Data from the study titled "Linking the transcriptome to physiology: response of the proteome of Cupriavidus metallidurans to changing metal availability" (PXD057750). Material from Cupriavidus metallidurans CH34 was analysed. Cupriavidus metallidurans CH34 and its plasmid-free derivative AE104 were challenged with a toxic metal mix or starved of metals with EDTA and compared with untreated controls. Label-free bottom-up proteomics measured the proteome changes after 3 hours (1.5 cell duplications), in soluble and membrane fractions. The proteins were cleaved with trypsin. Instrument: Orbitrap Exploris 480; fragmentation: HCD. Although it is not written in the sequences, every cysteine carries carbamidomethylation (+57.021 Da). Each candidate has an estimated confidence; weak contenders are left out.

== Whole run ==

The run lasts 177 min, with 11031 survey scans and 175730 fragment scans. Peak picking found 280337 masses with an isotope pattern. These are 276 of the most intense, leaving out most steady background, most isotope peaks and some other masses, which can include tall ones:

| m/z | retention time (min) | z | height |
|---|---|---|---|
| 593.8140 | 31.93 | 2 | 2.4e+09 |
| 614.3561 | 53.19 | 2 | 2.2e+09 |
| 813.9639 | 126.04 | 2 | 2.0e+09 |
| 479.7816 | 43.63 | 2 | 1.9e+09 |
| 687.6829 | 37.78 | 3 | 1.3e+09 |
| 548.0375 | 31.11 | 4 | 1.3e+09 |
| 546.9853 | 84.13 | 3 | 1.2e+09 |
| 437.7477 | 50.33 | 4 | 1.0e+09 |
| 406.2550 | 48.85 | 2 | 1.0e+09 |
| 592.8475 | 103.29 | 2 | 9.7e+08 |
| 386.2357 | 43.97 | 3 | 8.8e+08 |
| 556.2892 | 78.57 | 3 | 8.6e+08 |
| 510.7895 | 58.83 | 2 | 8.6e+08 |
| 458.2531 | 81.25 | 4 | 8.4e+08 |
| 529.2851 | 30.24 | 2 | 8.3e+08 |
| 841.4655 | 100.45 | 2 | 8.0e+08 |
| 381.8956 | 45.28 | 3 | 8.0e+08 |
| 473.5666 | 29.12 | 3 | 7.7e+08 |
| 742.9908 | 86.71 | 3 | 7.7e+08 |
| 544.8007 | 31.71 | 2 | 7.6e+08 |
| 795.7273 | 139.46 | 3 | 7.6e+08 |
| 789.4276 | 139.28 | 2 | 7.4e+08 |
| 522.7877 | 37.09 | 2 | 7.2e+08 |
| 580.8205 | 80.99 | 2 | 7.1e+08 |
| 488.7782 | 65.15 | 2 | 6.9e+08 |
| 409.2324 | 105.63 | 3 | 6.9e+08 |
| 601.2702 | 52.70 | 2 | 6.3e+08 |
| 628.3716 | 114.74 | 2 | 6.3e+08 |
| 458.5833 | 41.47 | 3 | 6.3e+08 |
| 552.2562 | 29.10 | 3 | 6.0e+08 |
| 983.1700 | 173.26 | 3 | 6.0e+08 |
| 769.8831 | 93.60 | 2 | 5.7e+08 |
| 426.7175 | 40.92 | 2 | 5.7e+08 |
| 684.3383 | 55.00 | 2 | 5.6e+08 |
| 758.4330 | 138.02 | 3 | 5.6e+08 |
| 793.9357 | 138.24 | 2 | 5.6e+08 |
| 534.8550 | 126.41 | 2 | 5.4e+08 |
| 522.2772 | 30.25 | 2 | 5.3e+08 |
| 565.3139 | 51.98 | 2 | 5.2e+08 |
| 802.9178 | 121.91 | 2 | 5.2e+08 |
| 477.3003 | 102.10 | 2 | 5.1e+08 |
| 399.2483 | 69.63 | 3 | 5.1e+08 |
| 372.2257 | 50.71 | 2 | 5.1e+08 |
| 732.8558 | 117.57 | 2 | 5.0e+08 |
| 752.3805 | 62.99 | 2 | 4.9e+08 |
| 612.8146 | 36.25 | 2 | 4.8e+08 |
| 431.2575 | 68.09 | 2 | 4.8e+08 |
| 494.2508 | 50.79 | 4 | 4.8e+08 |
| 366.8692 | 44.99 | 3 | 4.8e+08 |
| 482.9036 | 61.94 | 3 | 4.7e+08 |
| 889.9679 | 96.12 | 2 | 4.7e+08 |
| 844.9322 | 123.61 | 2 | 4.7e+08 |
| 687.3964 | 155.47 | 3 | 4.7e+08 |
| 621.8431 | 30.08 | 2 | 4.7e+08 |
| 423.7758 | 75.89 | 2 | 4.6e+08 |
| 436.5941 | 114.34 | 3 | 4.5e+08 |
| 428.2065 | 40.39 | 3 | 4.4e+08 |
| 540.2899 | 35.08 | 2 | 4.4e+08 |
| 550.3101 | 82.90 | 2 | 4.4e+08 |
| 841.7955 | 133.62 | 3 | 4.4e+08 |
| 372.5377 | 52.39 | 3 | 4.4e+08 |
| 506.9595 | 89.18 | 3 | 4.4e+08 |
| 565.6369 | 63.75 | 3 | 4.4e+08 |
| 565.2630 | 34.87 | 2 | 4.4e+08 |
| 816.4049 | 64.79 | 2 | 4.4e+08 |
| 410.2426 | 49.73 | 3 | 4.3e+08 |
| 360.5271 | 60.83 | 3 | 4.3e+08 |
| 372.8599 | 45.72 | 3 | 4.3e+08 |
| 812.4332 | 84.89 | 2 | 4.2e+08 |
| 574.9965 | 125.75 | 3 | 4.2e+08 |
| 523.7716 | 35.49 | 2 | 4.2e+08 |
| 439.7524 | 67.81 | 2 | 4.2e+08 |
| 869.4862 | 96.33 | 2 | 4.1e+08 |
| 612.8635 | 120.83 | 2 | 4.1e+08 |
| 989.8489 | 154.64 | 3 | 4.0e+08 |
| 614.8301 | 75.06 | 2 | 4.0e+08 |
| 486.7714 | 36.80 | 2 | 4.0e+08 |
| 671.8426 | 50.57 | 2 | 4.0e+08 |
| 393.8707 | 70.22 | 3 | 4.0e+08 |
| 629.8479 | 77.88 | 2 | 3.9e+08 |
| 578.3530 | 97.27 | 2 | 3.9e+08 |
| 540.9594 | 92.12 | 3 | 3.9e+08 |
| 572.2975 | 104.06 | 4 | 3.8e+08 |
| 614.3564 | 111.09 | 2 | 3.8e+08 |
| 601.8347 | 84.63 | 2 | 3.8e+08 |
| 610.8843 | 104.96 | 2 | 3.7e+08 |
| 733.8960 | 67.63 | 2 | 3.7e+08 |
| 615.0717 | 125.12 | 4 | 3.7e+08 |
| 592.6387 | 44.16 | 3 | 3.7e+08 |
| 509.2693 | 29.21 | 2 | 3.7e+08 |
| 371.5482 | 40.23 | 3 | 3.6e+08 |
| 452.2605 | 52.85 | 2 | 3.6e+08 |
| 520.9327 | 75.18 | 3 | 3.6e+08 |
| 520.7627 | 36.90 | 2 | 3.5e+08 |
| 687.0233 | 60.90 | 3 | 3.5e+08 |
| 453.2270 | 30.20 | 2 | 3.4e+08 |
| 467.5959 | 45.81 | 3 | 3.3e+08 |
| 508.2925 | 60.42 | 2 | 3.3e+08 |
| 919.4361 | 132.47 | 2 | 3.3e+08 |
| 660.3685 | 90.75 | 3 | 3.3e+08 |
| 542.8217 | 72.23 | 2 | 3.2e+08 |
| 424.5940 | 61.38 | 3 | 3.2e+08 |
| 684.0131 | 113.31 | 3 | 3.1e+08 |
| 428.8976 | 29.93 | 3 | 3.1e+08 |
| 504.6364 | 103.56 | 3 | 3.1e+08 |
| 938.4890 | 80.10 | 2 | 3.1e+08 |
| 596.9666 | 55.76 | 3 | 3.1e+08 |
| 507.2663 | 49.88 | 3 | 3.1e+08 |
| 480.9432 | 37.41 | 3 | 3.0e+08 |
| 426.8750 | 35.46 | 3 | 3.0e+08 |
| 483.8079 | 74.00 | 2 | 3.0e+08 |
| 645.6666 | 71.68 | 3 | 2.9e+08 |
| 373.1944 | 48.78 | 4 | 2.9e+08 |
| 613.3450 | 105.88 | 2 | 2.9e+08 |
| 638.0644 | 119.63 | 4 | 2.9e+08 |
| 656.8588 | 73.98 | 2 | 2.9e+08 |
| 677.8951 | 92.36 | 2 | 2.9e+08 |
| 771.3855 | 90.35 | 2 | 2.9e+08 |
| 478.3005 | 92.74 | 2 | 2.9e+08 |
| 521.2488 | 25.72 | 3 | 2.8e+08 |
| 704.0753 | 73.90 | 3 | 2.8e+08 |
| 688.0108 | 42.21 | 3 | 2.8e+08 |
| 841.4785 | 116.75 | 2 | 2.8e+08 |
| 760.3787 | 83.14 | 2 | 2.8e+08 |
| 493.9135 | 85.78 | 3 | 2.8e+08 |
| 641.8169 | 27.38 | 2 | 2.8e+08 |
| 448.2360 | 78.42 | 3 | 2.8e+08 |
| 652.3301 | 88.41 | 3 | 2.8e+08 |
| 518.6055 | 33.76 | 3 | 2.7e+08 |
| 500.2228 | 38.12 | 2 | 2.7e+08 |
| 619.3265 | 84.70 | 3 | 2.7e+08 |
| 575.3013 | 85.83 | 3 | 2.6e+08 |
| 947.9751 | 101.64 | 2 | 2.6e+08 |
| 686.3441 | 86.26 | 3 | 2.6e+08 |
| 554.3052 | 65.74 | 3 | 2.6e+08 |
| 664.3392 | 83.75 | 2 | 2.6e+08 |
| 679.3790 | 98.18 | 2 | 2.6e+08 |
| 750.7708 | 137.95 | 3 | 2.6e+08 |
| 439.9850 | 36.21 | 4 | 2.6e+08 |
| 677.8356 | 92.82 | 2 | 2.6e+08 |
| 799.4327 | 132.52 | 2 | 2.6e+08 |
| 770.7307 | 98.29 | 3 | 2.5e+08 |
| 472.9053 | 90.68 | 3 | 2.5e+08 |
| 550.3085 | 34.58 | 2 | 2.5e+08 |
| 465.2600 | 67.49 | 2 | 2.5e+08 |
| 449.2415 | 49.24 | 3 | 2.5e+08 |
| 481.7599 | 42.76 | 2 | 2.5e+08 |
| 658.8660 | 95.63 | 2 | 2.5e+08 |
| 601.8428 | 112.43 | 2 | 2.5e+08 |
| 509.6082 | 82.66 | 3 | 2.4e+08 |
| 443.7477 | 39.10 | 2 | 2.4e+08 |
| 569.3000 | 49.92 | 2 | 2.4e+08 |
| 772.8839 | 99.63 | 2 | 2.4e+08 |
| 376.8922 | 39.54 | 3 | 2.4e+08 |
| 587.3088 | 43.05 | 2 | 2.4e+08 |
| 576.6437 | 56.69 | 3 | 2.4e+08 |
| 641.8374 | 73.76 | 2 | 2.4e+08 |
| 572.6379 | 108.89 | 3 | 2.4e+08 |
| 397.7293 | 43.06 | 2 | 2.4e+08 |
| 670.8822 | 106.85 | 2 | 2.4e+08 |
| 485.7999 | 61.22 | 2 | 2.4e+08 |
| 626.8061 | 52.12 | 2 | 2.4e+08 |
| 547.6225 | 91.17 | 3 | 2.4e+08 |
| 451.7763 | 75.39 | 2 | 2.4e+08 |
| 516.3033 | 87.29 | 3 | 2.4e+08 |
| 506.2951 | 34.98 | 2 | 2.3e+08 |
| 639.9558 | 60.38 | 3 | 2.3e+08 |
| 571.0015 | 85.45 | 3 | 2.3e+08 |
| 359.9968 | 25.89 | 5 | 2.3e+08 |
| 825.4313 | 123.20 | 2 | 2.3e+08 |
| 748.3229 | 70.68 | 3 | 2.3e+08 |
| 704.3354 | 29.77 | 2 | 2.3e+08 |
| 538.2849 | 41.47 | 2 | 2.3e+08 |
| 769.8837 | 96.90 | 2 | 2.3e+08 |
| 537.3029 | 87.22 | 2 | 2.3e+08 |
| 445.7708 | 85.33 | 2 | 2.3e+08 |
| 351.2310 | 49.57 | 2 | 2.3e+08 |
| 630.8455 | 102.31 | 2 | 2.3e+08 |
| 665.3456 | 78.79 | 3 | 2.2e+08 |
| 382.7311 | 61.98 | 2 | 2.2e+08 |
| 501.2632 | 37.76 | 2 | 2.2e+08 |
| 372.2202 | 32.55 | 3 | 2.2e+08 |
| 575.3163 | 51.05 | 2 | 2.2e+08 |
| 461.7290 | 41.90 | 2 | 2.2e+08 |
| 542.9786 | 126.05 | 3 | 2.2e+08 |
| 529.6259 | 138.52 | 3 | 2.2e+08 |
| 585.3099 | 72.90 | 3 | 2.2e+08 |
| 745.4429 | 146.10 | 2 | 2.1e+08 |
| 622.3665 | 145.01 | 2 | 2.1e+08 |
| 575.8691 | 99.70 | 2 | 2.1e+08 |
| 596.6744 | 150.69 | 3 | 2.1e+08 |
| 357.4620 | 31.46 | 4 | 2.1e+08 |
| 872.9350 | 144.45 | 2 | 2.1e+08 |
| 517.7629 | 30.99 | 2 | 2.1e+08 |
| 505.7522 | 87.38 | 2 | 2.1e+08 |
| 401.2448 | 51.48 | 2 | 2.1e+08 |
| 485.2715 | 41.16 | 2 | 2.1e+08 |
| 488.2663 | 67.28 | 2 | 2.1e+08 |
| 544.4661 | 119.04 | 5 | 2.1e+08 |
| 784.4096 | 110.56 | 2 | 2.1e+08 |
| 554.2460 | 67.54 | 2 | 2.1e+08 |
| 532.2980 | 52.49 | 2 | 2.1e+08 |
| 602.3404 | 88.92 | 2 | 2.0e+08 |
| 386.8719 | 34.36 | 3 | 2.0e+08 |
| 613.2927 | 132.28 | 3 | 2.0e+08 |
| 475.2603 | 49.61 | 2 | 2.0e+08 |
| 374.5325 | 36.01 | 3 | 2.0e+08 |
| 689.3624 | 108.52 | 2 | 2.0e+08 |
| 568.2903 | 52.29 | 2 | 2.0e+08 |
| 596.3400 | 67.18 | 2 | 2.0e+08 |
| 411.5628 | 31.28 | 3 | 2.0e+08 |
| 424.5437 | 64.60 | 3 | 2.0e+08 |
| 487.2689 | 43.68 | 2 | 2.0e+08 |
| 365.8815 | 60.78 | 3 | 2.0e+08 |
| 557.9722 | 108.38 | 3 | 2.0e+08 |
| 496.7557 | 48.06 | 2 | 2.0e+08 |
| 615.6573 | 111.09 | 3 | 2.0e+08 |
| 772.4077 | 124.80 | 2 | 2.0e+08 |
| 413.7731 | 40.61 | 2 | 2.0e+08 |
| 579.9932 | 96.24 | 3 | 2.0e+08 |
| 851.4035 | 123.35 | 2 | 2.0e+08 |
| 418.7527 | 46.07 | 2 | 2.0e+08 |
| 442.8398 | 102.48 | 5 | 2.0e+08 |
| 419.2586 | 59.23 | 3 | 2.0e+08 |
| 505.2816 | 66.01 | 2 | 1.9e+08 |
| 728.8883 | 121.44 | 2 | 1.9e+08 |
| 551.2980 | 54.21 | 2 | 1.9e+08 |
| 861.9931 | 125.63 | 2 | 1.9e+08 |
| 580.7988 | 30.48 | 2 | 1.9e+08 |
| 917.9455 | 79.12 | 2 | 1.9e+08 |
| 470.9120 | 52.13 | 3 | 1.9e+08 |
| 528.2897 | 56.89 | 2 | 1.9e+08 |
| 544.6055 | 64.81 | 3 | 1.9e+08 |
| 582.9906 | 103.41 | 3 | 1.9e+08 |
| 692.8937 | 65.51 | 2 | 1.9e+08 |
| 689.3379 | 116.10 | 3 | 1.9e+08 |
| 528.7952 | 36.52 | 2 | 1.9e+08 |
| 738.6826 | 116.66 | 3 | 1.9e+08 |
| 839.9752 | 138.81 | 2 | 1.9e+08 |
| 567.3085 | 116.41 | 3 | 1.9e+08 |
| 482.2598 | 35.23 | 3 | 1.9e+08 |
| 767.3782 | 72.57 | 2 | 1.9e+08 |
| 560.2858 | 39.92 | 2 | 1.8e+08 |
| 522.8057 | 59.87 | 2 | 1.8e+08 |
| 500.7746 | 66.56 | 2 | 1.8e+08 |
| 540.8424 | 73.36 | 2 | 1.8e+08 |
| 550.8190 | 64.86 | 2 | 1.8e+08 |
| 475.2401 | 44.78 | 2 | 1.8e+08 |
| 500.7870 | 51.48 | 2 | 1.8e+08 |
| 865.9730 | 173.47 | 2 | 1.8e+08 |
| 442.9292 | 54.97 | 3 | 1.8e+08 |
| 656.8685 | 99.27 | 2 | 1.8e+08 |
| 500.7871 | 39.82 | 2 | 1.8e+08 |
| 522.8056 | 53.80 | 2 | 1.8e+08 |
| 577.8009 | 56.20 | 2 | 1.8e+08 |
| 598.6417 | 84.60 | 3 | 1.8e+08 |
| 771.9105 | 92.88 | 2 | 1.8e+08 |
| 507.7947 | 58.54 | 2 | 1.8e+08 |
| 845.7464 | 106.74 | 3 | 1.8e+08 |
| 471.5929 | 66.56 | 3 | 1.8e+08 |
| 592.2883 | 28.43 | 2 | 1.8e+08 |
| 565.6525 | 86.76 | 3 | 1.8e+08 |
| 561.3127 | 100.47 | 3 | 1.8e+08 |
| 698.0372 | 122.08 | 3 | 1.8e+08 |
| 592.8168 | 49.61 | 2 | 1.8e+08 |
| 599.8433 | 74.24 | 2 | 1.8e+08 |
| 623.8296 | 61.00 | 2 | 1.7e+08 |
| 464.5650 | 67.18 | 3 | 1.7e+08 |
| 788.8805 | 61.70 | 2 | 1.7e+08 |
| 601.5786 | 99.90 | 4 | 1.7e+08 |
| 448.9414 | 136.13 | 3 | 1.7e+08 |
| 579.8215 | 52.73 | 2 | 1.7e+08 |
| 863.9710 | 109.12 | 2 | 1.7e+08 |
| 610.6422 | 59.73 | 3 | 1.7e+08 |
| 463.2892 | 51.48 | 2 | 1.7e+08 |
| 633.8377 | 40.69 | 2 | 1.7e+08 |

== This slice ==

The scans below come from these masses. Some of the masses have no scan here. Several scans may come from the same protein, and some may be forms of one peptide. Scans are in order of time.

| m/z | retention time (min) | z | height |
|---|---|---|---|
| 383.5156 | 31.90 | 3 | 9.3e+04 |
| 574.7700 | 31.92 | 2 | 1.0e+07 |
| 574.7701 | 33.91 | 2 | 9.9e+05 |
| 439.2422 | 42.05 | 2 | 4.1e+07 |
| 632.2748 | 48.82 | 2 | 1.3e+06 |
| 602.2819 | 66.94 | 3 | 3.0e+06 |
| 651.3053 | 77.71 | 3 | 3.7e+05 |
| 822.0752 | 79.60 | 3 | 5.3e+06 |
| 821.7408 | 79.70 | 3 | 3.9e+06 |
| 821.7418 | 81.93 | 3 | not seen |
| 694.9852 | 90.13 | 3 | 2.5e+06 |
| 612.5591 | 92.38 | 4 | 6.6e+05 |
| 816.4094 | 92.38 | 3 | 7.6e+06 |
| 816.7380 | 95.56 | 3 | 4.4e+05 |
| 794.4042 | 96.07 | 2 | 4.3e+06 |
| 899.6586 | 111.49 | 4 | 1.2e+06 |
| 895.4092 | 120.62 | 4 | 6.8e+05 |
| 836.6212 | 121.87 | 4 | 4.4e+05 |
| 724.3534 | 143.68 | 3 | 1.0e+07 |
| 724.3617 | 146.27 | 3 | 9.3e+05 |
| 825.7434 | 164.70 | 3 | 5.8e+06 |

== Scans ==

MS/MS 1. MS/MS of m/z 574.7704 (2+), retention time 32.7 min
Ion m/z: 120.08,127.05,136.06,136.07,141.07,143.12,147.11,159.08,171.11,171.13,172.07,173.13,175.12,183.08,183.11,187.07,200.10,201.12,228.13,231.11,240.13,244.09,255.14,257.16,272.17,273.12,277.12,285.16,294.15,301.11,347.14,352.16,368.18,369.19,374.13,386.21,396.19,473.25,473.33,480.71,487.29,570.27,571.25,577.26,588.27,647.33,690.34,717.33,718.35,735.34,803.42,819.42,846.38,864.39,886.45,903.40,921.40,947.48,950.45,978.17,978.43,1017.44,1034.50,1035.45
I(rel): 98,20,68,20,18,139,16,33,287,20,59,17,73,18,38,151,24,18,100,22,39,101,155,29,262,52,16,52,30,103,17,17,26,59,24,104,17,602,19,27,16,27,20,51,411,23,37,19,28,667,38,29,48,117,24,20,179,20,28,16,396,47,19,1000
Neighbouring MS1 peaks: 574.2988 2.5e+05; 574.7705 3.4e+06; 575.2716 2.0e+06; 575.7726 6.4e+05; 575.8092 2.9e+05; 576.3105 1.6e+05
Explained peaks: y1 +R (175.12), y2 +P (272.17), y3 +N (386.21), y4 +S (473.25), y5 +D (588.27), y6 +F (735.34), y7 +E (864.39), y8 +G (921.40), y9 +G (978.43), y10 +G (1035.45), b2 +LG (171.11), b3 +G (228.13), b4 +G (285.16), y2-NH3 (255.14), y3-NH3 (369.19), y5-H2O (570.27), y5-NH3 (571.25), y6-H2O (717.33), y8-H2O (903.40), y9-H2O^2 (480.71), y10-H2O (1017.44), b5-H2O (396.19), a2 (143.12), a4 (257.16), internal GE-CO (159.08), internal GGG (172.07), internal GE (187.07), internal GGE (244.09), internal EF (277.12), internal GGGE (301.11), imm F (120.08)
Interpretation: LGGGEFDSNPR [near certain, 99%]
Protein: Probable transcriptional regulatory protein Rmet_0785 (Rmet_0785, Q1LQA5)

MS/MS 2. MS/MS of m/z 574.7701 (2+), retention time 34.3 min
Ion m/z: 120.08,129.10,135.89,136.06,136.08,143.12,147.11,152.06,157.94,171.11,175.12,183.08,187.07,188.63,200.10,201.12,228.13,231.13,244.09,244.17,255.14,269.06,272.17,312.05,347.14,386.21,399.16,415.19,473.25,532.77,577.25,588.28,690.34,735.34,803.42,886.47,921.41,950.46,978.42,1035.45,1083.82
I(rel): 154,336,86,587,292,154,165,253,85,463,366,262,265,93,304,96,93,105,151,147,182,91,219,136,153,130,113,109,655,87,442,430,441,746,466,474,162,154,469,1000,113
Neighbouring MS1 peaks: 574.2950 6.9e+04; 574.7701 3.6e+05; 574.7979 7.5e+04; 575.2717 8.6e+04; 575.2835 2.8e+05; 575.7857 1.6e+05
Same precursor as scan 1, but 2 min later. Recurring here: scan 1's y2, y3, y4, y5, y6, y8, y9 and y10.
Explained peaks: y1 +R (175.12), y2 +P (272.17), y3 +N (386.21), y4 +S (473.25), y5 +D (588.28), y6 +F (735.34), y8 +GE (921.41), y9 +G (978.42), y10 +G (1035.45), b2 +LG (171.11), b3 +G (228.13), y2-NH3 (255.14), a2 (143.12), internal GE (187.07), internal GGE (244.09), imm F (120.08)
Interpretation: LGGGEFDSNPR [near certain, 99%]
Protein: Probable transcriptional regulatory protein Rmet_0785 (Rmet_0785, Q1LQA5)

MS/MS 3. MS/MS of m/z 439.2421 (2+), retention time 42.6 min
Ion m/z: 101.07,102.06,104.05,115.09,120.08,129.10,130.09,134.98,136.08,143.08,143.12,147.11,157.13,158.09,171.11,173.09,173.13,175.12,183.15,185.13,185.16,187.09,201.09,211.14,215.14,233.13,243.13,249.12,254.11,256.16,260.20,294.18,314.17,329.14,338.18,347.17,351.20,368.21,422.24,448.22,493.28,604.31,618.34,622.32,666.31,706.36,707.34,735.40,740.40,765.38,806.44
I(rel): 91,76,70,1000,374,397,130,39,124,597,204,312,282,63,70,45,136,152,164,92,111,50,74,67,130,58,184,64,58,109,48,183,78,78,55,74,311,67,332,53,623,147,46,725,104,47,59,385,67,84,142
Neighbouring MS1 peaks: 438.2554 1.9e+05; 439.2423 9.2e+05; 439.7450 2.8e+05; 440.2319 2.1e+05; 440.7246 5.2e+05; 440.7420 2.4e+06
Explained peaks: y1 +K (147.11), y2 +F (294.18), y3 +G (351.20), y4 +A (422.24), y5 +A (493.28), y6 +E (622.32), y7 +L (735.40), y7^2 (368.21), y8 +A (806.44), b2 +AA (143.08), b3 +L (256.16), y1-H2O (129.10), y1-NH3 (130.09), y6-H2O (604.31), a2 (115.09), internal AL-CO (157.13), internal EA-CO (173.09), internal AL (185.13), internal EA (201.09), internal LE-CO (215.14), internal LE (243.13), internal ALE (314.17), internal EAAG (329.14), internal AAGF (347.17), imm E (102.06), imm F (120.08)
Interpretation: AALEAAGFK [near certain, 99%]
Protein: Probable transcriptional regulatory protein Rmet_0785 (Rmet_0785, Q1LQA5)

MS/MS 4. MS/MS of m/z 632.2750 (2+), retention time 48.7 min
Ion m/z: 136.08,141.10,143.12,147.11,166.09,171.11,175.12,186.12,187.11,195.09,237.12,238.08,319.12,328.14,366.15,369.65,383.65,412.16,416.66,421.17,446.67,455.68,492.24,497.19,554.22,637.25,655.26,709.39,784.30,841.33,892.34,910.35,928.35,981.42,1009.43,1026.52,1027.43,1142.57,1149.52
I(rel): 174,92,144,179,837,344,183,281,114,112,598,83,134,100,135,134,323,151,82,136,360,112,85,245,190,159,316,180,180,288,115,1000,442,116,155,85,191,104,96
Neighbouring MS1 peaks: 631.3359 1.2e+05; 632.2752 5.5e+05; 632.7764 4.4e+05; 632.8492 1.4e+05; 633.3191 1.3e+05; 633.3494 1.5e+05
Explained peaks: y1 +F (166.09), y2 +A (237.12), b2 +HG (195.09), b4 +GN (366.15), b5 +M (497.19), b6 +G (554.22), b7 +T (655.26), b7^2 (328.14), b8 +E (784.30), b9 +G (841.33), b9^2 (421.17), b10 +S (928.35), b11 +V (1027.43), b7-H2O (637.25), b7-H2O^2 (319.12), b8-H2O^2 (383.65), b9-H2O^2 (412.16), b10-H2O (910.35), b10-H2O^2 (455.68), b11-H2O (1009.43), internal VA-CO (143.12), internal VA (171.11), internal SV (187.11)
Interpretation: HGGNMGTEGSVAF [near certain, 99%]
Protein: Probable transcriptional regulatory protein Rmet_0785 (Rmet_0785, Q1LQA5)

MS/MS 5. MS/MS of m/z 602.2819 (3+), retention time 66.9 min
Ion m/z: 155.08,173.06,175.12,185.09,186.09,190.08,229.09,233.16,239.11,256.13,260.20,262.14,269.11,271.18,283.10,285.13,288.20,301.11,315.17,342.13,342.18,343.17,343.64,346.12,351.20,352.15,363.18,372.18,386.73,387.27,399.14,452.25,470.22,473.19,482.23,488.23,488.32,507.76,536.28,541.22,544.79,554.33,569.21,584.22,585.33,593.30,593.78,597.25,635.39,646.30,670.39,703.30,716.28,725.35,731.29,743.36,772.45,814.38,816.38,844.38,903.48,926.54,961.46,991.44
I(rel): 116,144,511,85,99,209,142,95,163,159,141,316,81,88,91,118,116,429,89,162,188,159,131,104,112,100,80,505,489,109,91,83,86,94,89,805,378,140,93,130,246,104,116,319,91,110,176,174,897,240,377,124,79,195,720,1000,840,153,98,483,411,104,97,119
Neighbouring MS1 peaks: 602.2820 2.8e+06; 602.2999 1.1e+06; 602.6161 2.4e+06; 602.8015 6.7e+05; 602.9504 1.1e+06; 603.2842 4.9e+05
Explained peaks: y2 +DK (262.14), y4 +PE (488.23), y6 +GT (646.30), y7 +P (743.36), y7^2 (372.18), y9 +FA (961.46), b2 +TH (239.11), b3 +C (399.14), b5 +GQ (584.22), b6 +F (731.29), b7 +L (844.38), b8 +F (991.44), y4-H2O (470.22), y7-H2O (725.35), y7-H2O^2 (363.18), a6 (703.30), a7 (816.38), internal PGT (256.13), internal PED (342.13), internal CGQ (346.12), internal PGTPE (482.23), internal PGTPED (597.25)
Interpretation: THCGQFLFAPGTPEDK [near certain, 99%]
Protein: Probable transcriptional regulatory protein Rmet_0785 (Rmet_0785, Q1LQA5)

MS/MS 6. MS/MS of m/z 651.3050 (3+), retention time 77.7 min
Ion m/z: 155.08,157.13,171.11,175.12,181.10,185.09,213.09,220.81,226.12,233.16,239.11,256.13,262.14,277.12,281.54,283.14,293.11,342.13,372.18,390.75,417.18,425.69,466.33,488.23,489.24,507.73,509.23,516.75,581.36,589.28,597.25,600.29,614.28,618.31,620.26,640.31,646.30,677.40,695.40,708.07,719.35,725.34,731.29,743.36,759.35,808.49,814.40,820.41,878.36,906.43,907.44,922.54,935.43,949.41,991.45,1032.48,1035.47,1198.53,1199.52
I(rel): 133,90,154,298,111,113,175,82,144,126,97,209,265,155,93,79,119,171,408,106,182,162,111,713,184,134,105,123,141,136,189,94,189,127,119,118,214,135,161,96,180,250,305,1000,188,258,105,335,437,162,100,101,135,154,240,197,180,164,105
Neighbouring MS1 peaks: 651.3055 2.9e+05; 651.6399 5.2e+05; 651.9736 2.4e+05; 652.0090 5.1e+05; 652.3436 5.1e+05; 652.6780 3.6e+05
Compared with scan 5, this peptide measures about 147.07 Da heavier. The peaks in common include scan 5's y2, y4, y6, y7 and y7^2. Shifted by that mass: that scan's b5 to 731.29 (b6 here), b6 to 878.36 (b7 here), b7 to 991.45 (b8 here).
Explained peaks: y2 +DK (262.14), y4 +PE (488.23), y5 +T (589.28), y6 +G (646.30), y7 +P (743.36), y7^2 (372.18), y8 +A (814.40), b6 (731.29), b7 +F (878.36), b8 +L (991.45), y7-H2O (725.34), b5-H2O^2 (293.11), internal APG (226.12), internal PGT (256.13), internal PGTPED (597.25)
Interpretation: FTHCGQFLFAPGTPEDK [near certain, 99%]
Protein: Probable transcriptional regulatory protein Rmet_0785 (Rmet_0785, Q1LQA5)

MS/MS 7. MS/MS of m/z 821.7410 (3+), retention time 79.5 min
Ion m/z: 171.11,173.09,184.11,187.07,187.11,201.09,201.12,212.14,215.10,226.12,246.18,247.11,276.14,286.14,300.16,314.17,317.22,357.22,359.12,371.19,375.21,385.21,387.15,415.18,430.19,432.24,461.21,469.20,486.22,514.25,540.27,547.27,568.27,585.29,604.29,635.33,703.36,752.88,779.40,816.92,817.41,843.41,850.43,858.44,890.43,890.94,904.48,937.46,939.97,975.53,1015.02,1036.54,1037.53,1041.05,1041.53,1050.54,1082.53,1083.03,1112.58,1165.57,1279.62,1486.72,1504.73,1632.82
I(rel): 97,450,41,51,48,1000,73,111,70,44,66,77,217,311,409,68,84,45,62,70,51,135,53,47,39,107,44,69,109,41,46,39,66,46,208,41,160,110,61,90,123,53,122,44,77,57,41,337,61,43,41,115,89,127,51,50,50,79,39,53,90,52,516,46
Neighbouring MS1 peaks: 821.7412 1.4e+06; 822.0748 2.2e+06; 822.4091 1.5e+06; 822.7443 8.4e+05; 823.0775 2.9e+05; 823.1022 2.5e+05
Explained peaks: y2 +VK (246.18), y3 +A (317.22), y4 +D (432.24), y5 +D (547.27), y6 +G (604.29), y7 +V (703.36), y8 +F (850.43), y9 +S (937.46), y10 +V (1036.54), y11 +E (1165.57), y12 +N (1279.62), y14 +PQ (1504.73), y14^2 (752.88), y15 +K (1632.82), y15^2 (816.92), y16^2 +M[+15.9949] (890.43), y17^2 +V (939.97), y20^2 +ADV (1082.53), b2 +AE (201.09), b3 +V (300.16), b4 +A (371.19), b5 +D (486.22), b6 +V (585.29), y14-H2O (1486.72), y16-CH4SO^2 (858.44), y20-CH4SO^2 (1050.54), a2 (173.09), internal VA (171.11), internal AD (187.07), internal VS (187.11), internal DV (215.10), internal PQ (226.12), internal VM[+15.9949] (247.11), internal M[+15.9949]K (276.14), internal VAD (286.14), internal DVV (314.17), internal GDDA (359.12), internal VM[+15.9949]K (375.21), internal VADV (385.21), internal VGDD (387.15), internal EVAD (415.18), internal NEVS (430.19), internal DVVM[+15.9949] (461.21), internal PQNE (469.20), internal PQNEV (568.27), y15^2 13C (817.41), y20^2 13C (1083.03)
Interpretation: AEVADVVM[+15.9949]KPQNEVSFVGDDAVK [near certain, 99%]
Protein: Probable transcriptional regulatory protein Rmet_0785 (Rmet_0785, Q1LQA5)

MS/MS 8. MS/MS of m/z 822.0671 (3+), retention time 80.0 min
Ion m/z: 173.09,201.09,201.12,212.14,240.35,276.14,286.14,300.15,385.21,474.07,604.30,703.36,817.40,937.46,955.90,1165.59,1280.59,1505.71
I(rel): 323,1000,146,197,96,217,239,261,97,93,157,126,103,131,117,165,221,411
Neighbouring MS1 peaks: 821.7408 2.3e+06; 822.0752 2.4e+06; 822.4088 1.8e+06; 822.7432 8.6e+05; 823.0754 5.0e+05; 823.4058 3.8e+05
Compared with scan 7, this peptide measures about 0.98 Da heavier. Shared peaks include scan 7's b2, b3, y6, y7, y9 and y11. Moved by the same mass, divided by the ion's charge: that scan's y12 to 1280.59, y14 to 1505.71, y15^2 to 817.40.
Explained peaks: y6 (604.30), y7 +V (703.36), y9 +SF (937.46), y11 +EV (1165.59), y12 +N[+0.9840] (1280.59), y14 +PQ (1505.71), y15^2 +K (817.40), b2 +AE (201.09), b3 +V (300.15), a2 (173.09), internal M[+15.9949]K (276.14), internal VAD (286.14)
Interpretation: AEVADVVM[+15.9949]KPQN[+0.9840]EVSFVGDDAVK [likely, 80%] / AEVADVVM[+15.9949]KPQ[+0.9840]NEVSFVGDDAVK [long shot, 5%] / none of these [long shot, 15%]
Positional isomers that this scan does not fully resolve.
Protein: Probable transcriptional regulatory protein Rmet_0785 (Rmet_0785, Q1LQA5)

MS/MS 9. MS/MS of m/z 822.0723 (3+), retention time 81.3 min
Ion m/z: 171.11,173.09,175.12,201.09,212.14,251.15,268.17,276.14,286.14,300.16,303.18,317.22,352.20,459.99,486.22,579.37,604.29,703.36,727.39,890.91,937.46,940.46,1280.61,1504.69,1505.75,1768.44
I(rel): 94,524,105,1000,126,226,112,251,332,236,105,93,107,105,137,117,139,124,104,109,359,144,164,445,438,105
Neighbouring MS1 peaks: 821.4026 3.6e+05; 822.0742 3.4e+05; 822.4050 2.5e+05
Relative to scan 7, this peptide measures about 0.99 Da heavier. Recurring here: scan 7's b2, b3, b5, y3, y6, y7 and y9. Moved by the same mass, divided by the ion's charge: scan 7's y12 to 1280.61, y16^2 to 890.91, y17^2 to 940.46.
Explained peaks: y3 +AVK (317.22), y6 +GDD (604.29), y7 +V (703.36), y9 +SF (937.46), y12 +N[+0.9840]EV (1280.61), y16^2 (890.91), y17^2 +V (940.46), b2 +AE (201.09), b3 +V (300.16), b5 +AD (486.22), a2 (173.09), internal VA (171.11), internal M[+15.9949]K (276.14), internal VAD (286.14)
Interpretation: AEVADVVM[+15.9949]KPQN[+0.9840]EVSFVGDDAVK [likely, 80%] / none of these [long shot, 20%]
Protein: Probable transcriptional regulatory protein Rmet_0785 (Rmet_0785, Q1LQA5), if the peptide is right

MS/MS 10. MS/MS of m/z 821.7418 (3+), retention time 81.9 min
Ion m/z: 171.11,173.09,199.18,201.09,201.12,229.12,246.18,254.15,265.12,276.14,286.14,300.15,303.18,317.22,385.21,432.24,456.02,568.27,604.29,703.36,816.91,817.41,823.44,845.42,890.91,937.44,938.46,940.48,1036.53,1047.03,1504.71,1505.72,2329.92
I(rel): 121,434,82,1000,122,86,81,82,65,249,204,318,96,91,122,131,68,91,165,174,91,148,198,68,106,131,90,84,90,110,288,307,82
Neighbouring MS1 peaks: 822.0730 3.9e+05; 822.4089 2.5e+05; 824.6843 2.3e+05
The same precursor as scan 7, but 2 min later. Recurring here: that scan's y2, y3, y4, y6, y7, y10, y14 and y15^2.
Explained peaks: y2 +VK (246.18), y3 +A (317.22), y4 +D (432.24), y6 +GD (604.29), y7 +V (703.36), y10 +VSF (1036.53), y14 (1504.71), y15^2 +K (816.91), y19^2 (1047.03), b2 +AE (201.09), b3 +V (300.15), a2 (173.09), internal VA (171.11), internal EV-CO (201.12), internal EV (229.12), internal M[+15.9949]K (276.14), internal VAD (286.14), internal VADV (385.21), internal PQNEV (568.27), y15^2 13C (817.41), y14 13C (1505.72)
Interpretation: AEVADVVM[+15.9949]KPQNEVSFVGDDAVK [near certain, 99%]
Protein: Probable transcriptional regulatory protein Rmet_0785 (Rmet_0785, Q1LQA5)

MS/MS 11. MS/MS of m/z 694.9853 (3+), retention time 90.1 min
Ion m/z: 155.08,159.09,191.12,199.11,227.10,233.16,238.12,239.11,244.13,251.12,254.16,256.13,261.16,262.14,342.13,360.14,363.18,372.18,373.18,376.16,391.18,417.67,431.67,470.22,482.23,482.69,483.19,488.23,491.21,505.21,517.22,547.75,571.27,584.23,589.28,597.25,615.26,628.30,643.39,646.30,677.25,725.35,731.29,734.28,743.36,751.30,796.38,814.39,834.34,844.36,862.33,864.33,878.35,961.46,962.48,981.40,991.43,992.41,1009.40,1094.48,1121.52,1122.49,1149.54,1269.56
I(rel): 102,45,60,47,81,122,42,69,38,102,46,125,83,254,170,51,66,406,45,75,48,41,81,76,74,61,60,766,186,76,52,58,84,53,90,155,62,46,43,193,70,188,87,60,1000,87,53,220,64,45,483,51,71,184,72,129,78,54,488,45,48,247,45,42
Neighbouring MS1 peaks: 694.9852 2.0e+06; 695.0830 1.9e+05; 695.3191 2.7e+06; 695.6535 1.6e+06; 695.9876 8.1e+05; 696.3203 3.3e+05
Compared with scan 6, this peptide measures about 131.04 Da heavier. Shared peaks include that scan's y2, y4, y5, y6, y7, y7^2 and y8. Moved by the same mass: scan 6's b6 to 862.33 (b7 here), b7 to 1009.40 (b8 here), b8 to 1122.49 (b9 here).
Explained peaks: y2 +DK (262.14), y3 +E (391.18), y4 +P (488.23), y5 +T (589.28), y6 +G (646.30), y7 +P (743.36), y7^2 (372.18), y8 +A (814.39), y9 +F (961.46), b4 (517.22), b5 +C (677.25), b6 +G (734.28), b7 +Q (862.33), b7^2 (431.67), b8 +F (1009.40), b8^2 (505.21), b9 +L (1122.49), b10 +F (1269.56), y2-H2O (244.13), y3-H2O (373.18), y4-H2O (470.22), y5-H2O (571.27), y6-H2O (628.30), y7-H2O (725.35), y7-H2O^2 (363.18), y8-H2O (796.38), a2 (251.12), a7 (834.34), a8 (981.40), internal PG (155.08), internal TP (199.11), internal PE (227.10), internal FL-CO (233.16), internal PGT-H2O (238.12), internal TH (239.11), internal PGT (256.13), internal FL (261.16), internal PED (342.13), internal PGTPE (482.23), internal PGTPED (597.25)
Interpretation: MFTHCGQFLFAPGTPEDK [near certain, 99%]
Protein: Probable transcriptional regulatory protein Rmet_0785 (Rmet_0785, Q1LQA5)

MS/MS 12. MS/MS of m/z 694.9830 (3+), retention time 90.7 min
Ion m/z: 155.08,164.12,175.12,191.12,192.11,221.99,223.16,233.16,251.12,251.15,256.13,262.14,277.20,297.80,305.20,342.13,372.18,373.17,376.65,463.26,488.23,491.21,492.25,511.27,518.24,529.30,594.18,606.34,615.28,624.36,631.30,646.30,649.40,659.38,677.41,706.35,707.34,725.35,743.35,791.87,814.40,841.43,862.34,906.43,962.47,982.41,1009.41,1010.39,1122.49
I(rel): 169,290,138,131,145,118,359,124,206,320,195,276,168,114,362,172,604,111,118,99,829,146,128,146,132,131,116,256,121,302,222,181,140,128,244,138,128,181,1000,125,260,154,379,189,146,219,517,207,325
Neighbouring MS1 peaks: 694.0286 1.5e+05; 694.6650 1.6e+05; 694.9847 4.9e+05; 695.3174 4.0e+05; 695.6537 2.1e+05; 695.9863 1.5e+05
The same precursor as scan 11. Shared peaks include scan 11's b8, b9, y2, y4, y6, y7, y7^2 and y8.
Explained peaks: y2 +DK (262.14), y4 +PE (488.23), y6 +GT (646.30), y7 +P (743.35), y7^2 (372.18), y8 +A (814.40), b7 (862.34), b8 +F (1009.41), b9 +L (1122.49), y3-H2O (373.17), y7-H2O (725.35), a2 (251.12), internal PG (155.08), internal PGT (256.13), internal PED (342.13)
Interpretation: MFTHCGQFLFAPGTPEDK [very likely, 90%]
Protein: Probable transcriptional regulatory protein Rmet_0785 (Rmet_0785, Q1LQA5)

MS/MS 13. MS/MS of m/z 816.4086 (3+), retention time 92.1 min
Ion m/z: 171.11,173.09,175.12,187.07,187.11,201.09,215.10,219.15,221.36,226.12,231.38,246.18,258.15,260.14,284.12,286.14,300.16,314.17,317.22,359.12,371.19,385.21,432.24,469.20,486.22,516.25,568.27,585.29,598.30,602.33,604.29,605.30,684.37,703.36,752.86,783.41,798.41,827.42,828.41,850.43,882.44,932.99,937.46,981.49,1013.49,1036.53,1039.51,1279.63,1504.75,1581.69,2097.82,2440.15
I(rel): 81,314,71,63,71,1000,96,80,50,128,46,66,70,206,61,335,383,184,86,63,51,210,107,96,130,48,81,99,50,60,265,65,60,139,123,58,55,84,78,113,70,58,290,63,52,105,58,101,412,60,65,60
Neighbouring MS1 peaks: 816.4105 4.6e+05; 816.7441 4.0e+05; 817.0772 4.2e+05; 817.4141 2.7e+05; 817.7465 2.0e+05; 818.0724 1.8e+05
Compared with scan 7, this peptide measures about 16.00 Da lighter. Recurring here: scan 7's y6, y7, y8, y9, y10, y12, y14 and y14^2. Shifted by that mass, divided by the ion's charge: scan 7's y16^2 to 882.44.
Explained peaks: y2 +VK (246.18), y3 +A (317.22), y4 +D (432.24), y6 +GD (604.29), y7 +V (703.36), y8 +F (850.43), y9 +S (937.46), y10 +V (1036.53), y12 +NE (1279.63), y14 +PQ (1504.75), y14^2 (752.86), y16^2 +MK (882.44), y18^2 +VV (981.49), b2 +AE (201.09), b3 +V (300.16), b4 +A (371.19), b5 +D (486.22), b6 +V (585.29), b7 +V (684.37), a2 (173.09), internal VA (171.11), internal AD (187.07), internal VS (187.11), internal DV (215.10), internal PQ (226.12), internal MK (260.14), internal VAD (286.14), internal DVV (314.17), internal GDDA (359.12), internal VADV (385.21), internal PQNE (469.20), internal PQNEV (568.27)
Interpretation: AEVADVVMKPQNEVSFVGDDAVK [near certain, 99%]
Protein: Probable transcriptional regulatory protein Rmet_0785 (Rmet_0785, Q1LQA5)

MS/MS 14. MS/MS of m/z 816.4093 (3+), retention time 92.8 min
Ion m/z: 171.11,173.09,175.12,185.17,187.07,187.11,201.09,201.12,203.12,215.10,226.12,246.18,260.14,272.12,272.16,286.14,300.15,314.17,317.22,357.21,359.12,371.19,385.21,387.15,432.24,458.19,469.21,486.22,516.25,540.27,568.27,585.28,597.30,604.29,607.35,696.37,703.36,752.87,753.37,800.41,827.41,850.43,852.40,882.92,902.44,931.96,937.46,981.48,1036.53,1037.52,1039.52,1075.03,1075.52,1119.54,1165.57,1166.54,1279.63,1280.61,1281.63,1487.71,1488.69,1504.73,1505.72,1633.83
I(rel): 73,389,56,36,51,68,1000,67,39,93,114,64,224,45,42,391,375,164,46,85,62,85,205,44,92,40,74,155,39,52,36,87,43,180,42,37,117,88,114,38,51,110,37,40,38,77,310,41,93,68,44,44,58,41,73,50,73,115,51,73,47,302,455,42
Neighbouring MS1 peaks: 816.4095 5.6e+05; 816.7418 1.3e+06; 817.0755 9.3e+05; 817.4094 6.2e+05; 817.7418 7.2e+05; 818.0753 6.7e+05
Same precursor as scan 13. Recurring here: scan 13's y6, y7, y8, y9, y10, y12, y14 and y14^2.
Explained peaks: y2 +VK (246.18), y3 +A (317.22), y4 +D (432.24), y6 +GD (604.29), y7 +V (703.36), y8 +F (850.43), y9 +S (937.46), y10 +V (1036.53), y11 +E (1165.57), y12 +N (1279.63), y14 +PQ (1504.73), y14^2 (752.87), y17^2 +VMK (931.96), b2 +AE (201.09), b3 +V (300.15), b4 +A (371.19), b5 +D (486.22), b6 +V (585.28), y14-NH3 (1487.71), a2 (173.09), a3 (272.16), internal VA (171.11), internal AD (187.07), internal VS (187.11), internal DV (215.10), internal PQ (226.12), internal MK (260.14), internal VGD (272.12), internal VAD (286.14), internal DVV (314.17), internal GDDA (359.12), internal VADV (385.21), internal VGDD (387.15), internal PQNE (469.21), internal PQNEV (568.27), y14^2 13C (753.37), y14 13C (1505.72)
Interpretation: AEVADVVMKPQNEVSFVGDDAVK [near certain, 99%]
Protein: Probable transcriptional regulatory protein Rmet_0785 (Rmet_0785, Q1LQA5)

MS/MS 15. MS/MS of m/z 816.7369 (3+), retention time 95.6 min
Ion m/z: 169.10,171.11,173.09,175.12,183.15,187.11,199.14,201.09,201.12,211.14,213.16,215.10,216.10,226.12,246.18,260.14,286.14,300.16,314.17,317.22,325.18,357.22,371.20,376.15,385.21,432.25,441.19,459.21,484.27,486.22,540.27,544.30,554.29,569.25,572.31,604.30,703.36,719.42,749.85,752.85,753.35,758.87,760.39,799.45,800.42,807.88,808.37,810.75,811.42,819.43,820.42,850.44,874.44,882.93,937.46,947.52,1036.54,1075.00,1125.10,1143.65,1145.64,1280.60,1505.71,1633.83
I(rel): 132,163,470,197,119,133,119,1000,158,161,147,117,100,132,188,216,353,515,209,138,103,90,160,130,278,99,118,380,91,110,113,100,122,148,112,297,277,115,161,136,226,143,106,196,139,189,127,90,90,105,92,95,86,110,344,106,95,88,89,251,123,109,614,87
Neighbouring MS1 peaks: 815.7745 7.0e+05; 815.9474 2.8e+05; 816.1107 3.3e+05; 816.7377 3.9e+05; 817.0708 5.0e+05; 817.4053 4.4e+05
Compared with scan 14, the neutral mass is about 0.98 Da heavier. Shared peaks include that scan's y2, y3, y4, y6, y7, y8, y9 and y10. Moved by the same mass, divided by the ion's charge: scan 14's y12 to 1280.60, y14 to 1505.71, y14^2 to 753.35.
Explained peaks: y2 +VK (246.18), y3 +A (317.22), y4 +D (432.25), y6 +GD (604.30), y7 +V (703.36), y8 +F (850.44), y9 +S (937.46), y10 +V (1036.54), y12 +N[+0.9840]E (1280.60), y14 +PQ (1505.71), y14^2 (753.35), y15 +K (1633.83), y16^2 +M (882.93), b2 +AE (201.09), b3 +V (300.16), b4 +A (371.20), b5 +D (486.22), a2 (173.09), internal VS-H2O (169.10), internal VA (171.11), internal VS (187.11), internal VV (199.14), internal DV (215.10), internal PQ (226.12), internal MK (260.14), internal DVV (314.17), internal VADV (385.21)
Interpretation: AEVADVVMKPQN[+0.9840]EVSFVGDDAVK [very likely, 95%]
Protein: Probable transcriptional regulatory protein Rmet_0785 (Rmet_0785, Q1LQA5)

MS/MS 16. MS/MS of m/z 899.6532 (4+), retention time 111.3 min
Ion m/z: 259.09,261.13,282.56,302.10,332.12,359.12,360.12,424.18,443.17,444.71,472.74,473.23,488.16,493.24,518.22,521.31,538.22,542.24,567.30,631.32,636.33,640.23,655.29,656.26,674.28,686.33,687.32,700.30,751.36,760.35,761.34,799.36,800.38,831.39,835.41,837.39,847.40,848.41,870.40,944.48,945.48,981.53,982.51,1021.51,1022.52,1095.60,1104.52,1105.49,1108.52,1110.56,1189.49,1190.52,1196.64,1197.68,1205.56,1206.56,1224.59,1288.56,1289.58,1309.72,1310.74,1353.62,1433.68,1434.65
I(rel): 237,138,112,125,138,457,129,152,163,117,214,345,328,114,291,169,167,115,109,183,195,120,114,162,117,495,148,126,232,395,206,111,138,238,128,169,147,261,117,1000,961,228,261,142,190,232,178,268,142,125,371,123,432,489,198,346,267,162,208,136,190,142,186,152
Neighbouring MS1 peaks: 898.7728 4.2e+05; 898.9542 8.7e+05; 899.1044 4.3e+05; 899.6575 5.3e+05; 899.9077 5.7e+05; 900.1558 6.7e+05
Explained peaks: y5 (521.31), y6 +D (636.33), y7 +N[+0.9840] (751.36), y8 +P (848.41), y9 +P (945.48), y9^2 (473.23), y10 +C (1105.49), y11 +T (1206.56), y13 +EV (1434.65), b2 +LM[+15.9949] (261.13), b5 +DAA (518.22), b6 +L (631.32), b7 +E (760.35), b8 +A (831.39), b12 (1189.49), b13 +V (1288.56), b9-H2O (870.40), internal ADD (302.10)
Interpretation: LM[+15.9949]DAALEAGADDVVTNDDESIEVTCPPN[+0.9840]DFGAVK [very likely, 90%]
Protein: Probable transcriptional regulatory protein Rmet_0785 (Rmet_0785, Q1LQA5)

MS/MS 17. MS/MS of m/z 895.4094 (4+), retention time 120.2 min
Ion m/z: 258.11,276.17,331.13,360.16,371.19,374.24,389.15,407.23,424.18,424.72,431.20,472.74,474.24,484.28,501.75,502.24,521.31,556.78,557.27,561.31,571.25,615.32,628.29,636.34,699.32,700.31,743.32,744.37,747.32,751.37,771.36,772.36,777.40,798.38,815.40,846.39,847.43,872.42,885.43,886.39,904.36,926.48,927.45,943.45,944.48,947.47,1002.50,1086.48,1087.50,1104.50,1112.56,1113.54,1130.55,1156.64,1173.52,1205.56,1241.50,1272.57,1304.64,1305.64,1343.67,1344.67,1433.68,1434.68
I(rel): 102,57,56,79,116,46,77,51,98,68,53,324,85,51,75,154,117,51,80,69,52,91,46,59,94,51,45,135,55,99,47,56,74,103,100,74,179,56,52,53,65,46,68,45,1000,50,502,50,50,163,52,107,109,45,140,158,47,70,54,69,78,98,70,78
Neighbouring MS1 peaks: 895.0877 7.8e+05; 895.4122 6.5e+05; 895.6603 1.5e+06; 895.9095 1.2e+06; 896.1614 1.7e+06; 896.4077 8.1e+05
Explained peaks: y4 (374.24), y5 +F (521.31), y6 +D (636.34), y8 +PN (847.43), y9 +P (944.48), y9^2 (472.74), y10 +C (1104.50), y11 +T (1205.56), y12 +V (1304.64), y13 +E (1433.68), b3 +LMD (360.16), b4 +A (431.20), b5 +A (502.24), b6 +L (615.32), b7 +E (744.37), b8 +A (815.40), b9 +G (872.42), b10 +A (943.45), b12 +DD (1173.52), b13 +V (1272.57), y9-H2O (926.48), y9-NH3 (927.45), y10-NH3 (1087.50), a5 (474.24), internal DAA (258.11), internal TND (331.13), internal DAAL (371.19), internal MDAA (389.15), internal PPND (424.18), internal PPNDF (571.25), y12 13C (1305.64), y13 13C (1434.68)
Interpretation: LMDAALEAGADDVVTNDDESIEVTCPPNDFGAVK [near certain, 99%]
Protein: Probable transcriptional regulatory protein Rmet_0785 (Rmet_0785, Q1LQA5)

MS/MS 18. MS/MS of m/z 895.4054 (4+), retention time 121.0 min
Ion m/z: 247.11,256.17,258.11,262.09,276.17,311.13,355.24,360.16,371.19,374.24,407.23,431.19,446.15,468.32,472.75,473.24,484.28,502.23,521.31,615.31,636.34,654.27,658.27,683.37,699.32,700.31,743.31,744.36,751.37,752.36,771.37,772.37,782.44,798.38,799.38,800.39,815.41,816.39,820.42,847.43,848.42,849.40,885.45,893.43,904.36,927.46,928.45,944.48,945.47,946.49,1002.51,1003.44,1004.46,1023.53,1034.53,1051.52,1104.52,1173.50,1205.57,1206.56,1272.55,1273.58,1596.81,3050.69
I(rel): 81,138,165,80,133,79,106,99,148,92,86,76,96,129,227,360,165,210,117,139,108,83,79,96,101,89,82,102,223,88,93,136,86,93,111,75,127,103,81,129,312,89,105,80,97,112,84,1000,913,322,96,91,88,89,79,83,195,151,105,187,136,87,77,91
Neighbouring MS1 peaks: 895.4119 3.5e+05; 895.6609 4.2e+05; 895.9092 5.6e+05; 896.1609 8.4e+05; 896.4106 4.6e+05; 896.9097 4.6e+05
The same precursor as scan 17. The peaks in common include that scan's y4, y5, y6, y8, y9, y9^2, y10 and y11.
Explained peaks: y4 (374.24), y5 +F (521.31), y6 +D (636.34), y8 +PN (847.43), y9 +P (944.48), y9^2 (472.75), y10 +C (1104.52), y11 +T (1205.57), b3 +LMD (360.16), b4 +A (431.19), b5 +A (502.23), b6 +L (615.31), b7 +E (744.36), b8 +A (815.41), b12 (1173.50), y9-NH3 (927.46), internal AAL (256.17), internal DAA (258.11), internal DAAL (371.19), internal TNDD (446.15)
Interpretation: LMDAALEAGADDVVTNDDESIEVTCPPNDFGAVK [very likely, 90%]
Protein: Probable transcriptional regulatory protein Rmet_0785 (Rmet_0785, Q1LQA5)

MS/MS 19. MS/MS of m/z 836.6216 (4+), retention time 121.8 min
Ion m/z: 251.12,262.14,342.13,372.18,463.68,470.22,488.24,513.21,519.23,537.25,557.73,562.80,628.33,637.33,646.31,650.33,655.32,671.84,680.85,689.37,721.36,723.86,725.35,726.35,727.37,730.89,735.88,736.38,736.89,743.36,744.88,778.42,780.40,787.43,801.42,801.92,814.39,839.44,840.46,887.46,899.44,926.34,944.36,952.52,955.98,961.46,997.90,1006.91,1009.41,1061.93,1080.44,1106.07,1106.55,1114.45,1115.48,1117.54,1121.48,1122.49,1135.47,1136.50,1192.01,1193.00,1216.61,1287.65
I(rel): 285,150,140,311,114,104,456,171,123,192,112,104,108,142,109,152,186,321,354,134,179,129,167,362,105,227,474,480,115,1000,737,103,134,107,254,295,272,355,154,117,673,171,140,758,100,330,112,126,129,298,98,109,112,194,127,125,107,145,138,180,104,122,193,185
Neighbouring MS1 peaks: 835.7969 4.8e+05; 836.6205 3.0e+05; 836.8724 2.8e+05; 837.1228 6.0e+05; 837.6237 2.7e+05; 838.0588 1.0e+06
Compared with scan 11, this peptide measures about 1260.52 Da heavier. Shared peaks include scan 11's y2, y4, y7, y7^2, y8 and y9. Shifted by that mass, divided by the ion's charge: that scan's b7^2 to 1061.93 (b20^2 here), b8^2 to 1135.47 (b21^2 here).
Explained peaks: y2 +DK (262.14), y4 +PE (488.24), y7 +PGT (743.36), y7^2 (372.18), y8 +A (814.39), y9 +F (961.46), b10 (944.36), b12 +VA (1114.45), b12^2 (557.73), b19^2 (997.90), b20^2 +Q (1061.93), b21^2 +F (1135.47), b22^2 +L (1192.01), y4-H2O (470.22), y7-H2O (725.35), b10-H2O (926.34), b10-H2O^2 (463.68), b11-H2O^2 (513.21), internal PED (342.13)
Interpretation: HGGNM[+15.9949]GTEGSVAFMFTHCGQFLFAPGTPEDK [very likely, 90%]
Protein: Probable transcriptional regulatory protein Rmet_0785 (Rmet_0785, Q1LQA5)

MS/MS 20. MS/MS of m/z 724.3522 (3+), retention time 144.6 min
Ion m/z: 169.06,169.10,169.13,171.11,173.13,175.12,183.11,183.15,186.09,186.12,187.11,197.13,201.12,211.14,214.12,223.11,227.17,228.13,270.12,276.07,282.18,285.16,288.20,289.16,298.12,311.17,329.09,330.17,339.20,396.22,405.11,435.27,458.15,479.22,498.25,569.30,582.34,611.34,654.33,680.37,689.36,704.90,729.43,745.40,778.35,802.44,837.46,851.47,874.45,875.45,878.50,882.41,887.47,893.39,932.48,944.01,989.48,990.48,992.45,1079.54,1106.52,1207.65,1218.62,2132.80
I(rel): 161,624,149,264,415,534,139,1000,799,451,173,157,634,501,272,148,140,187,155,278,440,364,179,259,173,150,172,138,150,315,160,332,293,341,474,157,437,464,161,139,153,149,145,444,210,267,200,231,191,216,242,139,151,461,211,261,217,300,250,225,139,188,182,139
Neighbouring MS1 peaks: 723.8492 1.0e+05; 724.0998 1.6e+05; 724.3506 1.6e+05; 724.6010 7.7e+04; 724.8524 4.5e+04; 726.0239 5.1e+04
Explained peaks: y1 +R (175.12), y2 +N (289.16), y6 (778.35), y7 +D (893.39), y8 +V (992.45), y10 +II (1218.62), b9 (882.41)
Interpretation: YEGYGLAGAAIIVDCLTDNR [very likely, 90%]
Protein: Probable transcriptional regulatory protein Rmet_0785 (Rmet_0785, Q1LQA5)

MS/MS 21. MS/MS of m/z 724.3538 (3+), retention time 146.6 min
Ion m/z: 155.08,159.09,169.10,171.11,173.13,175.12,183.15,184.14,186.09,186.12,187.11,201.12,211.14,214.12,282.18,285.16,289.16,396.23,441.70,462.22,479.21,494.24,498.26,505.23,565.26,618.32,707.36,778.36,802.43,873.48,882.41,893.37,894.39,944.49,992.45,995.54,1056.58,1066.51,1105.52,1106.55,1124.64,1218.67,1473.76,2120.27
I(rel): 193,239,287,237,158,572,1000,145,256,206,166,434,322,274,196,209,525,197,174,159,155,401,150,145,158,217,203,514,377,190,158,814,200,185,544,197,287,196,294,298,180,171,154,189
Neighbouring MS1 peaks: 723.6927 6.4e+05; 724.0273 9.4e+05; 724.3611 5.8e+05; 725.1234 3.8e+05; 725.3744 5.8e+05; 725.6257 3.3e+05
Same precursor as scan 20, but 2 min later. Recurring here: that scan's b9, y1, y2, y6, y7 and y8.
Explained peaks: y1 +R (175.12), y2 +N (289.16), y4 +TD (505.23), y5 +L (618.32), y6 +C (778.36), y7 +D (893.37), y8 +V (992.45), y9 +I (1105.52), b9 (882.41), b11 +AI (1066.51)
Interpretation: YEGYGLAGAAIIVDCLTDNR [very likely, 90%]
Protein: Probable transcriptional regulatory protein Rmet_0785 (Rmet_0785, Q1LQA5)

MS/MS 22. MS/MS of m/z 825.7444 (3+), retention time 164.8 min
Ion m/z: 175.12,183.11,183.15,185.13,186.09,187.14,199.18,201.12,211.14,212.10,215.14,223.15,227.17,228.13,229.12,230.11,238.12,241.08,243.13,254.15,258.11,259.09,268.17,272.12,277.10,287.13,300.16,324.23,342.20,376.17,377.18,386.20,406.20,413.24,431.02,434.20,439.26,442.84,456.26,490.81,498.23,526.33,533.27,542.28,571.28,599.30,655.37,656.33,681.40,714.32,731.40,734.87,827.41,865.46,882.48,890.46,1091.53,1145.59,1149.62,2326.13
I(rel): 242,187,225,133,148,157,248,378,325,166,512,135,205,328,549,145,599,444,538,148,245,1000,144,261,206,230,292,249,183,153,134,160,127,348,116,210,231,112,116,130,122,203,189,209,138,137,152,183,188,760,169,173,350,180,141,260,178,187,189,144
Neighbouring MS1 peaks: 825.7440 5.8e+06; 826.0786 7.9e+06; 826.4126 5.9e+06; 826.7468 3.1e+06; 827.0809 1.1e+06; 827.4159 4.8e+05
Explained peaks: y2 +EE (277.10), y3 +V (376.17), b2 +LL (227.17), b3 +D (342.20), b4 +A (413.24), b5 +L (526.33), b6 +E (655.37), b8 +NL (882.48), y2-H2O (259.09), b8-NH3 (865.46), a2 (199.18), internal TNA (287.13), internal LDA (300.16), internal TNAV (386.20), internal FTNA (434.20)
Interpretation: LLDALENLDDVQEVFTNAVVEE [very likely, 90%]
Protein: Probable transcriptional regulatory protein Rmet_0785 (Rmet_0785, Q1LQA5)

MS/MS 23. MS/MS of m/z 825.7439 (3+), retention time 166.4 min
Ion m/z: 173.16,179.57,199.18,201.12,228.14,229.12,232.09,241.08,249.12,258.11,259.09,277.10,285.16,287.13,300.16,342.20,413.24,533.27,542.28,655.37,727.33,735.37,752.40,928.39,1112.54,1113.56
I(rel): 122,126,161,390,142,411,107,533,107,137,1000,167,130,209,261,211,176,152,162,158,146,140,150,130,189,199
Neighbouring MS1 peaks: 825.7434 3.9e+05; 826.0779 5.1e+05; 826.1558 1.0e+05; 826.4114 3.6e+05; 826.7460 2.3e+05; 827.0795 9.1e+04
The same precursor as scan 22, but 2 min later. Shared peaks include scan 22's b3, b4, b6 and y2.
Explained peaks: y2 +EE (277.10), b3 +LLD (342.20), b4 +A (413.24), b6 +LE (655.37), b10 (1112.54), y2-H2O (259.09), a2 (199.18), internal NAV (285.16), internal TNA (287.13), internal LDA (300.16)
Interpretation: LLDALENLDDVQEVFTNAVVEE [toss-up, 60%] / none of these [toss-up, 40%]
Protein: Probable transcriptional regulatory protein Rmet_0785 (Rmet_0785, Q1LQA5), if the peptide is right

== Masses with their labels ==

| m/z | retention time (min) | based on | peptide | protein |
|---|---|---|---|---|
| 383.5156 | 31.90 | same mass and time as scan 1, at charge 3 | LGGGEFDSNPR | Rmet_0785 |
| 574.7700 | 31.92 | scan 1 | LGGGEFDSNPR | Rmet_0785 |
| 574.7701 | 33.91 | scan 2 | LGGGEFDSNPR | Rmet_0785 |
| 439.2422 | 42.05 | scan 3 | AALEAAGFK | Rmet_0785 |
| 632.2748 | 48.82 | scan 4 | HGGNMGTEGSVAF | Rmet_0785 |
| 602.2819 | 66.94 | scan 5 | THCGQFLFAPGTPEDK | Rmet_0785 |
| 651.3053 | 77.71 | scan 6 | FTHCGQFLFAPGTPEDK | Rmet_0785 |
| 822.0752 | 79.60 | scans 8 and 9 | AEVADVVM[+15.9949]KPQN[+0.9840]EVSFVGDDAVK (uncertain) | Rmet_0785, if the peptide is right |
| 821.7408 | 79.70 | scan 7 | AEVADVVM[+15.9949]KPQNEVSFVGDDAVK | Rmet_0785 |
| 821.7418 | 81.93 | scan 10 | AEVADVVM[+15.9949]KPQNEVSFVGDDAVK | Rmet_0785 |
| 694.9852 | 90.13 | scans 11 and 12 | MFTHCGQFLFAPGTPEDK | Rmet_0785 |
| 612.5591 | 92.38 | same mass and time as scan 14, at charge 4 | AEVADVVMKPQNEVSFVGDDAVK | Rmet_0785 |
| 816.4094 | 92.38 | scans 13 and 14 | AEVADVVMKPQNEVSFVGDDAVK | Rmet_0785 |
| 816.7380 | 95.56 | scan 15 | AEVADVVMKPQN[+0.9840]EVSFVGDDAVK | Rmet_0785 |
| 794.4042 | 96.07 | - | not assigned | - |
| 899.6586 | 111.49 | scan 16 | LM[+15.9949]DAALEAGADDVVTNDDESIEVTCPPN[+0.9840]DFGAVK | Rmet_0785 |
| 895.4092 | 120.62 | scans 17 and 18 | LMDAALEAGADDVVTNDDESIEVTCPPNDFGAVK | Rmet_0785 |
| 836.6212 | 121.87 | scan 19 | HGGNM[+15.9949]GTEGSVAFMFTHCGQFLFAPGTPEDK | Rmet_0785 |
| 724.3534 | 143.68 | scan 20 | YEGYGLAGAAIIVDCLTDNR | Rmet_0785 |
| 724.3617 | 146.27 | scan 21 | YEGYGLAGAAIIVDCLTDNR | Rmet_0785 |
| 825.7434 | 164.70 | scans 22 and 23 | LLDALENLDDVQEVFTNAVVEE | Rmet_0785 |

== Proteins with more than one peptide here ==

- Scans 1, 2, 3, 4, 5, 6, 7, 8, 10, 11, 12, 13, 14, 15, 16, 17, 18, 19, 20, 21 and 22: 11 peptides of Probable transcriptional regulatory protein Rmet_0785 (Rmet_0785, Q1LQA5). These scans cover residues 38-48, 87-106, 120-216 and 220-241 of its 241 residues. Scans 9 and 23 may belong here too.